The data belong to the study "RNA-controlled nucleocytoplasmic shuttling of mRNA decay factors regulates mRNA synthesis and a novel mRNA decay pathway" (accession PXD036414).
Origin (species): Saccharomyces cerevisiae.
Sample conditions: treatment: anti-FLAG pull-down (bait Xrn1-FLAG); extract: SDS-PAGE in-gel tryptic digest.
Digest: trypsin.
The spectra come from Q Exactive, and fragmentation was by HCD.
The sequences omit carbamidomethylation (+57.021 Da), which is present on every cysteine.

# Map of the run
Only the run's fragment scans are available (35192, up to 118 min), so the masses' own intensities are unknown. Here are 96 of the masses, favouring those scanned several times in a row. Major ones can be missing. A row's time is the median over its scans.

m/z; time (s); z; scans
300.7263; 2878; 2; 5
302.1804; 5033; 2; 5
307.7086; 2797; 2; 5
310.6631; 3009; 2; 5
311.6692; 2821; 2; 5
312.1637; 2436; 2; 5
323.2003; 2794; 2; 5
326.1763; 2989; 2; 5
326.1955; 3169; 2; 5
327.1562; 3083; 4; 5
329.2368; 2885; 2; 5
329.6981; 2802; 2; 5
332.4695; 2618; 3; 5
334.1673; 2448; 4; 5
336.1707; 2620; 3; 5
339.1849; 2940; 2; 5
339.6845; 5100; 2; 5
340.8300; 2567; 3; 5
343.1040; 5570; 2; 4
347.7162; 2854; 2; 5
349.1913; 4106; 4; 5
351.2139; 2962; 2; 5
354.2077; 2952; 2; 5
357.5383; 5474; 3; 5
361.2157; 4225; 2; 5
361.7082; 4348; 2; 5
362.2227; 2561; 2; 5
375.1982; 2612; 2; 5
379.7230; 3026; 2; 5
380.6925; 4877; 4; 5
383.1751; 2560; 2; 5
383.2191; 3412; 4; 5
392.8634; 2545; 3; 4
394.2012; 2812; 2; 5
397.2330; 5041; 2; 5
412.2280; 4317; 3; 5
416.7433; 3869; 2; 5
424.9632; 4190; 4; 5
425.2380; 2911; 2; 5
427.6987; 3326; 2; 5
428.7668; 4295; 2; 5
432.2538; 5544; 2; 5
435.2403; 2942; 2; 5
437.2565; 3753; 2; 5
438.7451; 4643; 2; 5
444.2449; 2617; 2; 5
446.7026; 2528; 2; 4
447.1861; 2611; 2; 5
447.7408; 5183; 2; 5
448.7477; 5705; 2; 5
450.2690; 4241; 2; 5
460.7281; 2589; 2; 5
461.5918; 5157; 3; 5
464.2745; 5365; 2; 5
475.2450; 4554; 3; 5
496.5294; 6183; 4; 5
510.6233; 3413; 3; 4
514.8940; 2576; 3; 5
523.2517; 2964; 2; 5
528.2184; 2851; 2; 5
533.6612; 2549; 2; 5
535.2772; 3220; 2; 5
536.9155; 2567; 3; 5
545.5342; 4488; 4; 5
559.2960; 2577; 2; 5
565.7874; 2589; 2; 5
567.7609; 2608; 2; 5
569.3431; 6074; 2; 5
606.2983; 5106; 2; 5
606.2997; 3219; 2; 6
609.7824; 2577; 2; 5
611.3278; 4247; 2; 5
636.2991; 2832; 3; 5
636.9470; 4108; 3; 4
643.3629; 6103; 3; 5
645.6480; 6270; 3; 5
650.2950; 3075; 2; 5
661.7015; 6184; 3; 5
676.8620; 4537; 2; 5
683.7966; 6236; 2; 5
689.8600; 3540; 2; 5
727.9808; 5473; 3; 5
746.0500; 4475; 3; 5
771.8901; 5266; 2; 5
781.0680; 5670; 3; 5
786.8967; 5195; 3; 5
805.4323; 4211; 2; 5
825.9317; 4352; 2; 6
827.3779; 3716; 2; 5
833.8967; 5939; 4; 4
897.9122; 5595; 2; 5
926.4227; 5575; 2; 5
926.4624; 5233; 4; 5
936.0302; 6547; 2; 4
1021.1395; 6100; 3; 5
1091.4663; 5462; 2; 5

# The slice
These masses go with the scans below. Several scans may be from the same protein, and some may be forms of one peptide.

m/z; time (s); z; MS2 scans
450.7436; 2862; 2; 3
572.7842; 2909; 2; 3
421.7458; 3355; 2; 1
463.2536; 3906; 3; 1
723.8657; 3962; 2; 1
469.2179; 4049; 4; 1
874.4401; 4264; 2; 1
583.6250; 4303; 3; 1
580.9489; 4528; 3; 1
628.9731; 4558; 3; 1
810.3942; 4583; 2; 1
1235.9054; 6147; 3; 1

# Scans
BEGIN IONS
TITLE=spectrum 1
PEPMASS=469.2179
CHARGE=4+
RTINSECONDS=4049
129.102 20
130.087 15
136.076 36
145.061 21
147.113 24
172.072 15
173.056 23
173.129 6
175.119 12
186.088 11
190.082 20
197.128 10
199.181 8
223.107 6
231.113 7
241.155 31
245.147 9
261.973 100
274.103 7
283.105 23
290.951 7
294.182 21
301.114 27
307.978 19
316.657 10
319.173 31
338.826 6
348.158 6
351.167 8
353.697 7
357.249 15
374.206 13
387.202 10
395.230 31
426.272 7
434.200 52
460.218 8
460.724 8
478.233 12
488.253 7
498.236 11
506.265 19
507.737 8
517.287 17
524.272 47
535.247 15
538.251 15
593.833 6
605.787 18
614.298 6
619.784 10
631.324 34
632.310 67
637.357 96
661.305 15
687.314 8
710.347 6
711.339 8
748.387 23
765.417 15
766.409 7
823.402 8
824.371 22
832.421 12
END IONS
Assignments: y1 +R = 175.119, y3 +GS = 319.173, y4 +N[Deamidated] = 434.200, y5 +T = 535.247, b2 +SG = 145.061, b3 +E = 274.103, b6 +YHL = 687.314, b7 +H = 824.371, b10++ +PPG = 538.251, b11++ +Y = 619.784, y13-H2O++ = 710.347, b12-H2O++ = 661.305, imm(Y) = 136.076
Candidates, best first:
- SGEYHLHPPGYTTN[Deamidated]GSR | 90%

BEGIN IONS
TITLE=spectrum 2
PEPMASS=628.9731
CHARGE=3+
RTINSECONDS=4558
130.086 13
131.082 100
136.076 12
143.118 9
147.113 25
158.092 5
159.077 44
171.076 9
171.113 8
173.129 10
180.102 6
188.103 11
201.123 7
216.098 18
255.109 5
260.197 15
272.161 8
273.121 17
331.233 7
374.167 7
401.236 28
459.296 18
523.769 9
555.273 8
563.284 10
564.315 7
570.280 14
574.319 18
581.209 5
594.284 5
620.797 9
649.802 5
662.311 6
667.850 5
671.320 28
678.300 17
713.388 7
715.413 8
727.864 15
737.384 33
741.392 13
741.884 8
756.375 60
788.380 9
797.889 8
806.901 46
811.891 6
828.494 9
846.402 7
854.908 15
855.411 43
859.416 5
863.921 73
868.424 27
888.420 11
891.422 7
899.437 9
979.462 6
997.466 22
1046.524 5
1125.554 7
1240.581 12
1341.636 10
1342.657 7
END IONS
Assignments: y1 +K = 147.113, y2 +L = 260.197, y3 +A = 331.233, y4 +Q = 459.296, y5 +D = 574.319, y6 +Y = 737.384, y7 +M = 868.424, y8 +E = 997.466, y9 +K = 1125.554, y9++ = 563.284, y10 +D = 1240.581, y10++ = 620.797, y11 +T = 1341.636, y11++ = 671.320, y12++ +L = 727.864, y13++ +G = 756.375, y14++ +T = 806.901, y15++ +N = 863.921, y16++ +A = 899.437, b2 +SA = 159.077, b3 +N = 273.121, b4 +T = 374.167, y1-NH3 = 130.086, y8-H2O = 979.462, y11-H2O++ = 662.311, y14-H2O++ = 797.889, y15-H2O++ = 854.908, y15-NH3++ = 855.411, b3-H2O = 255.109, a2 = 131.082, int. GL-CO = 143.118, int. GL = 171.113, int. NT-CO = 188.103, int. NT = 216.098, int. TGL = 272.161, imm(Y) = 136.076
Candidates, best first:
- SANTGLTDKEMYDQALK | 99%

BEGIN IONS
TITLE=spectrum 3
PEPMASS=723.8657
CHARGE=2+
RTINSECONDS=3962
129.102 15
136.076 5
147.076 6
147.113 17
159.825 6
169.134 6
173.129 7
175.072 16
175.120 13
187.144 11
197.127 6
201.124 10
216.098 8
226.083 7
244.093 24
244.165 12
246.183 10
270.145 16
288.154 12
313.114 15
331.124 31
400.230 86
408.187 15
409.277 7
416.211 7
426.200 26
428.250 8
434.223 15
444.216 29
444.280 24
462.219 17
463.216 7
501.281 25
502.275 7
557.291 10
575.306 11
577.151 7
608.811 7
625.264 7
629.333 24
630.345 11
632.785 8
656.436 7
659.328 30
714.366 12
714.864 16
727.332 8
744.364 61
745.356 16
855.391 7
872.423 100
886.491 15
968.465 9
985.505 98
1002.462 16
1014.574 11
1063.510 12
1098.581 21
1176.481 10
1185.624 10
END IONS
Assignments: y1 +R = 175.120, y3 +PQ = 400.230, y4 +T = 501.281, y5 +Q = 629.333, y6 +D = 744.364, y7 +Q = 872.423, y8 +L = 985.505, y9 +L = 1098.581, y10 +S = 1185.624, b2 +SS = 175.072, b5 +SSL = 462.219, b6 +L = 575.306, y6-NH3 = 727.332, y7-NH3 = 855.391, b3-H2O = 244.093, b4-H2O = 331.124, b5-H2O = 444.216, b6-H2O = 557.291, a2 = 147.076, a5 = 434.223, precursor-H2O++ = 714.864, int. SL-CO = 173.129, int. SL = 201.124, int. SSL-H2O = 270.145, int. SSL = 288.154
Candidates, best first:
- SSSSLLQDQTPQR | 99%

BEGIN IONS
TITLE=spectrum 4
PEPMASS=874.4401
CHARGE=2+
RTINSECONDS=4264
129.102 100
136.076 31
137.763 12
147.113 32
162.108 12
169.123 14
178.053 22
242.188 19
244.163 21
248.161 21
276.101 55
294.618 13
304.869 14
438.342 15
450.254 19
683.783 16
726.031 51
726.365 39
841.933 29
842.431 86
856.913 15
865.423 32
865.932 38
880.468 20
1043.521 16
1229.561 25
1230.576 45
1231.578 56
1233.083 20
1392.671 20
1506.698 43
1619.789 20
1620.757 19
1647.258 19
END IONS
Assignments: y1 +K = 147.113, y2 +T = 248.161, y4 +TT = 450.254, y8 = 880.468, y9 +Y = 1043.521, y12 +GYE = 1392.671, y13 +N = 1506.698, y14 +I = 1619.789, b2 +KI = 242.188, y1-H2O = 129.102, precursor-H2O++ = 865.423, precursor-NH3++ = 865.932, imm(Y) = 136.076
Candidates, best first:
- KINGYEYVETTTTTK | 99%

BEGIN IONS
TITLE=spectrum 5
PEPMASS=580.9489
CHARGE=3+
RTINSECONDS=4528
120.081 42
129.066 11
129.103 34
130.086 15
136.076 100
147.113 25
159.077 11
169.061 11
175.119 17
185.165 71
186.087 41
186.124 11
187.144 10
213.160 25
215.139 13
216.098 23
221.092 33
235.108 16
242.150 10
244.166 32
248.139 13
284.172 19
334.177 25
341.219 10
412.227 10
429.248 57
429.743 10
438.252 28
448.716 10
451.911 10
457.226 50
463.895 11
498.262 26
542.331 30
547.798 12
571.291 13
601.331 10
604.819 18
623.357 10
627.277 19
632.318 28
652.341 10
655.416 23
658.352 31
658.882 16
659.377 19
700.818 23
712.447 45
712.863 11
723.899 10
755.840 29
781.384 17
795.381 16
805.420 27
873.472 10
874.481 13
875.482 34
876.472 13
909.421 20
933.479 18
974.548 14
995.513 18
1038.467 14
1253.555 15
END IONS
Assignments: y1 +K = 147.113, y2 +H = 284.172, y3 +Q = 412.227, y5 +GY = 632.318, y6 +Y = 795.381, y7 +N = 909.421, y8 +E = 1038.467, y10 +SQ = 1253.555, y10++ = 627.277, y11++ +F = 700.818, b2 +VL = 213.160, b3 +Q = 341.219, y1-H2O = 129.103, y1-NH3 = 130.086, y12-H2O++ = 755.840, a2 = 185.165, imm(F) = 120.081, imm(Y) = 136.076
Candidates, best first:
- VLQFSQENYGYQHK | 99%

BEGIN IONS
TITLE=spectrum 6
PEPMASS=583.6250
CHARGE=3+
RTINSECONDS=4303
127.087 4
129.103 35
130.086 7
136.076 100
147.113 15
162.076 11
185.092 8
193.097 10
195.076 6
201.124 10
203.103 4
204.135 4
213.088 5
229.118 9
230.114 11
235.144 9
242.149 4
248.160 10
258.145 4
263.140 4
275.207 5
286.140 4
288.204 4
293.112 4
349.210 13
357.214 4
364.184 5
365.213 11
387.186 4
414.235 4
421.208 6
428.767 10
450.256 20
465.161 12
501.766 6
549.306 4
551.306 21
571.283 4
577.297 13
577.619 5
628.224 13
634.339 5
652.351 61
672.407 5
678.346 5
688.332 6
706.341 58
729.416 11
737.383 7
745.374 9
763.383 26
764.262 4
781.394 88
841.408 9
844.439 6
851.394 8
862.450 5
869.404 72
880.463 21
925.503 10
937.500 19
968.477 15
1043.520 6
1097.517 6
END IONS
Compared with scan 4, this peptide measures about 0.99 Da heavier. Shared peaks include scan 4's y1, y2, y4, y8 and y9.
Assignments: y1 +K = 147.113, y2 +T = 248.160, y3 +T = 349.210, y4 +T = 450.256, y5 +T = 551.306, y6 +T = 652.351, y7 +E = 781.394, y8 +V = 880.463, y9 +Y = 1043.520, b3 +KIN[Deamidated] = 357.214, b4 +G = 414.235, b5 +Y = 577.297, b6 +E = 706.341, b7 +Y = 869.404, b8 +V = 968.477, b9 +E = 1097.517, y1-H2O = 129.103, y1-NH3 = 130.086, y6-H2O = 634.339, y7-H2O = 763.383, y8-H2O = 862.450, b6-H2O = 688.332, b7-H2O = 851.394, a5 = 549.306, a6 = 678.346, a7 = 841.408, precursor-H2O+++ = 577.619, int. TT-H2O = 185.092, int. IN[Deamidated]-CO = 201.124, int. TT = 203.103, int. IN[Deamidated] = 229.118, int. YV-CO = 235.144, int. YV = 263.140, int. IN[Deamidated]G = 286.140, int. YE = 293.112, int. N[Deamidated]GYE = 465.161, imm(Y) = 136.076
Candidates, best first:
- KIN[Deamidated]GYEYVETTTTTK | 98%

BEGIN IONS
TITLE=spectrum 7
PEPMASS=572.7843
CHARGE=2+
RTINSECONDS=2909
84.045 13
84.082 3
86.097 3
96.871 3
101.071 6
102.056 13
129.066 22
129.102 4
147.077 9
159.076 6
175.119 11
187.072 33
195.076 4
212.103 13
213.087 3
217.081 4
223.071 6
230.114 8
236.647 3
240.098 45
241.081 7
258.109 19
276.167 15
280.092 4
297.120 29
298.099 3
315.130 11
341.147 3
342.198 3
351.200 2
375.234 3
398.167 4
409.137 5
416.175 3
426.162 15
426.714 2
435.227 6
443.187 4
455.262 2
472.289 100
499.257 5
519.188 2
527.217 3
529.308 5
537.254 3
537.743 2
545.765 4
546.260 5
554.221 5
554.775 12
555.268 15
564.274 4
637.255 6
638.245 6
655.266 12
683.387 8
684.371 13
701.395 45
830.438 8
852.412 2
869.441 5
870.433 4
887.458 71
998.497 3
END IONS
Assignments: y1 +R = 175.119, y2 +T = 276.167, y3 +V = 375.234, y4 +P = 472.289, y6 +QT = 701.395, y6++ = 351.200, y7 +E = 830.438, y8 +G = 887.458, b2 +EQ = 258.109, b3 +G = 315.130, y4-NH3 = 455.262, y6-H2O = 683.387, y6-NH3 = 684.371, y6-H2O++ = 342.198, y8-H2O = 869.441, y8-NH3 = 870.433, y8-H2O++ = 435.227, y9-NH3 = 998.497, y9-H2O++ = 499.257, b2-H2O = 240.098, b2-NH3 = 241.081, b3-H2O = 297.120, b4-H2O = 426.162, b5-H2O = 554.221, b6-H2O = 655.266, a1 = 102.056, a2 = 230.114, precursor-NH3++ = 564.274, int. GE-CO = 159.076, int. GE = 187.072, int. GEQT = 416.175, int. QGEQ = 443.187, imm(E-H2O) = 84.045, imm(Q) = 101.071
Candidates, best first:
- EQGEQTPVTR | 99%

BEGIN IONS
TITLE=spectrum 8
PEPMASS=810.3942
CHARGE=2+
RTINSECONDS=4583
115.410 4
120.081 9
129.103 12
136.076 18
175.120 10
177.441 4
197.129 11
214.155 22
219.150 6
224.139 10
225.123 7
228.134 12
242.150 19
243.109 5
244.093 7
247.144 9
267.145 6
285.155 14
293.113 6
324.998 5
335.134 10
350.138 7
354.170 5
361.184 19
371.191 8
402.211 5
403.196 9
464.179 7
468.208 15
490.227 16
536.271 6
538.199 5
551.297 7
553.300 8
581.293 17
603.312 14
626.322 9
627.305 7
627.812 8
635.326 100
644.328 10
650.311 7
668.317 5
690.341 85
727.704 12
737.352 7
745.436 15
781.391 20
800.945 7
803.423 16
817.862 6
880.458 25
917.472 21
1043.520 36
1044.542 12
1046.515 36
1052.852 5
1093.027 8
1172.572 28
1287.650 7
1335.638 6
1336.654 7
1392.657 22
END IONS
Against scan 4, this peptide measures about 128.09 Da lighter. Shared peaks include that scan's y8, y9 and y12.
Assignments: y5 = 551.297, y7 +ET = 781.391, y8 +V = 880.458, y9 +Y = 1043.520, y10 +E = 1172.572, y11 +Y = 1335.638, y11++ = 668.317, y12 +G = 1392.657, b2 +IN = 228.134, b3 +G = 285.155, y1-H2O = 129.103, y6-NH3 = 635.326, b3-H2O = 267.145, int. NGY = 335.134, int. NGYE = 464.179, imm(Y) = 136.076
Candidates, best first:
- INGYEYVETTTTTK | 99%

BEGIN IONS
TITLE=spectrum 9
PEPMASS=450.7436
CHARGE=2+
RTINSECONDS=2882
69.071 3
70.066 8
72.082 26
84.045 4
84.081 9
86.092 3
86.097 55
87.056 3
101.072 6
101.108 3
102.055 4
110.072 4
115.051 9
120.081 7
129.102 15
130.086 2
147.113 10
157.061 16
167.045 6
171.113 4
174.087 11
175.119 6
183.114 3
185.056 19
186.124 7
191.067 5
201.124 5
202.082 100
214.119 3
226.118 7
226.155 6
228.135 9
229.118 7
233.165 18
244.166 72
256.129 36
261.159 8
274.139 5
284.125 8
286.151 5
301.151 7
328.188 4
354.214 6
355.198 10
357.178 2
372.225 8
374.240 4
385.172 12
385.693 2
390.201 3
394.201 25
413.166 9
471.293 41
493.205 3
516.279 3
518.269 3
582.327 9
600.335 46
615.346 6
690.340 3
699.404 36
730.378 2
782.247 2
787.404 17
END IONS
Assignments: y1 +K = 147.113, y2 +P = 244.166, y3 +Q = 372.225, y4 +V = 471.293, y5 +E = 600.335, y6 +V = 699.404, b2 +SN = 202.082, b3 +V = 301.151, y1-H2O = 129.102, y1-NH3 = 130.086, y2-H2O = 226.155, y3-H2O = 354.214, y3-NH3 = 355.198, y5-H2O = 582.327, b2-NH3 = 185.056, b3-NH3 = 284.125, b4-NH3 = 413.166, a2 = 174.087, int. NV-CO = 186.124, int. VE-CO = 201.124, int. NV = 214.119, int. QP = 226.118, int. VQ = 228.135, int. VE = 229.118, int. VEV = 328.188, int. EVQ = 357.178, imm(P) = 70.066, imm(V) = 72.082, imm(E-H2O) = 84.045, imm(K-NH3) = 84.081, imm(N) = 87.056, imm(Q) = 101.072, imm(K) = 101.108, imm(E) = 102.055
Candidates, best first:
- SNVEVQPK | 99%

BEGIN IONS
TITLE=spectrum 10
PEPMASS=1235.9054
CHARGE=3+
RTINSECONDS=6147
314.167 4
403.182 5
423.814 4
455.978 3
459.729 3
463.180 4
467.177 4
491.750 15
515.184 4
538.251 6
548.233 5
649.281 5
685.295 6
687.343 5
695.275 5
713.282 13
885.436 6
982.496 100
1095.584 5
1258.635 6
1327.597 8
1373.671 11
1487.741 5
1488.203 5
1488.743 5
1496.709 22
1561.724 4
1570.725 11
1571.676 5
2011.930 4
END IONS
Assignments: y6 = 687.343, y8 +PT = 885.436, y9 +P = 982.496, y9++ = 491.750, y10 +I = 1095.584, y11 +Y = 1258.635, y12 +D = 1373.671, y27++ = 1496.709, b4 = 467.177, b6 +VM[Oxidation] = 713.282, y27-NH3++ = 1488.203, y28-NH3++ = 1561.724, b5-H2O = 548.233, b6-CH4SO = 649.281, b6-H2O = 695.275, int. STDV = 403.182
Candidates, best first:
- YSTDVM[Oxidation]PLEEESSLSNFSDALDYIPPTHQTSSK via the M+1 peak | 90%

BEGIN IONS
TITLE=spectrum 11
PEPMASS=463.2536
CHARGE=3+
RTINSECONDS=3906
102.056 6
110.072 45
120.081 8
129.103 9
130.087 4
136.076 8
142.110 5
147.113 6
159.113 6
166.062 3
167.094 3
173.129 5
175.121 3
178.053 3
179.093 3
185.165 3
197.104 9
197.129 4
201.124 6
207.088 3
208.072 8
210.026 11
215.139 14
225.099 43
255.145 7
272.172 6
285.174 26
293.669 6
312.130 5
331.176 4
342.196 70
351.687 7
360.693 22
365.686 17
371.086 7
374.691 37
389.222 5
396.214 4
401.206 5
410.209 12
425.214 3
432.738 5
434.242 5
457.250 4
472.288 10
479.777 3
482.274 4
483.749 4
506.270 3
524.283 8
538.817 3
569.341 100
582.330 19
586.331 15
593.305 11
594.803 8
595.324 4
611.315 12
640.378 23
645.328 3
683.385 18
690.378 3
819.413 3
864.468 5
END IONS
Assignments: y1 +R = 175.121, y2 +P = 272.172, y4 +SI = 472.288, y5 +P = 569.341, y5++ = 285.174, y6 +A = 640.378, y7++ +H = 389.222, y8 +S = 864.468, y8++ = 432.738, y9++ +V = 482.274, y10++ +L = 538.817, y11++ +S = 582.330, y12+++ +H = 434.242, b2 +SH = 225.099, b3 +S = 312.130, b4 +L = 425.214, b5 +V = 524.283, b6 +S = 611.315, b7++ +H = 374.691, b8 +A = 819.413, b8++ = 410.209, y2-NH3 = 255.145, b2-H2O = 207.088, b5-H2O = 506.270, b6-H2O = 593.305, b7-H2O++ = 365.686, b8-H2O++ = 401.206, a2 = 197.104, precursor-H2O+++ = 457.250, int. SL-CO = 173.129, int. SL = 201.124, imm(H) = 110.072
Candidates, best first:
- SHSLVSHAPSIPR | 99%

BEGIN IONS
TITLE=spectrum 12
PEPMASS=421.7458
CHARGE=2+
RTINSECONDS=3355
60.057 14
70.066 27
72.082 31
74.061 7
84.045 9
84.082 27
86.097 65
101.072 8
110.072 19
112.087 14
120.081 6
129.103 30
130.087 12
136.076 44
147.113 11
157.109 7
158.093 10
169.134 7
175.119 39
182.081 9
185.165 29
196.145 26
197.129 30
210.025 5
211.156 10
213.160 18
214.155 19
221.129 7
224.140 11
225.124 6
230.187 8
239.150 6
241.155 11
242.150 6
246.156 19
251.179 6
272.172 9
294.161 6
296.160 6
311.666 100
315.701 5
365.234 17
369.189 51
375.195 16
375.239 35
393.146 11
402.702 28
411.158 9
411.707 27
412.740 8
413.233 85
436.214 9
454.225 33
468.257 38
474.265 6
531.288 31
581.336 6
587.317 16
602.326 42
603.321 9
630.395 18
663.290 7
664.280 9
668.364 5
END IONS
Assignments: y1 +R = 175.119, y3 +LS = 375.239, y5 +PD = 587.317, y5++ = 294.161, b4 = 468.257, b5 +L = 581.336, b6 +S = 668.364, y1-H2O = 157.109, y1-NH3 = 158.093, b2-NH3 = 239.150, precursor-H2O++ = 412.740, precursor-NH3++ = 413.233, imm(P) = 70.066, imm(V) = 72.082, imm(L/I) = 86.097, imm(R-NH3) = 112.087
Candidates, best first:
- RVPDLSR | 95%

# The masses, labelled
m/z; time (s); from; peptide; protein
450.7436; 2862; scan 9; SNVEVQPK; MSC3
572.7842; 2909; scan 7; EQGEQTPVTR; MSC3
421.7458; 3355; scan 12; RVPDLSR; MSC3
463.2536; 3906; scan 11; SHSLVSHAPSIPR; MSC3
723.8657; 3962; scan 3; SSSSLLQDQTPQR; MSC3
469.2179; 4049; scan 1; SGEYHLHPPGYTTN[Deamidated]GSR; MSC3
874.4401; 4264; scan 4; KINGYEYVETTTTTK; MSC3
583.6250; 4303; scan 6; KIN[Deamidated]GYEYVETTTTTK; MSC3
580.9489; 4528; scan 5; VLQFSQENYGYQHK; MSC3
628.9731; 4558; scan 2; SANTGLTDKEMYDQALK; MSC3
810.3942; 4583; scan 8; INGYEYVETTTTTK; MSC3
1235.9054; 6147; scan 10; YSTDVM[Oxidation]PLEEESSLSNFSDALDYIPPTHQTSSK via the M+1 peak; MSC3

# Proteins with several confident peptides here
- Scans 1, 2, 3, 4, 5, 6, 7, 8, 9, 10, 11 and 12: 11 peptides of Meiotic sister-chromatid recombination protein 3 (MSC3, Q05812). These scans cover residues 11-17, 55-67, 108-124, 180-194, 275-307, 402-409, 450-466, 553-566, 568-577 and 657-669 of its 728 residues.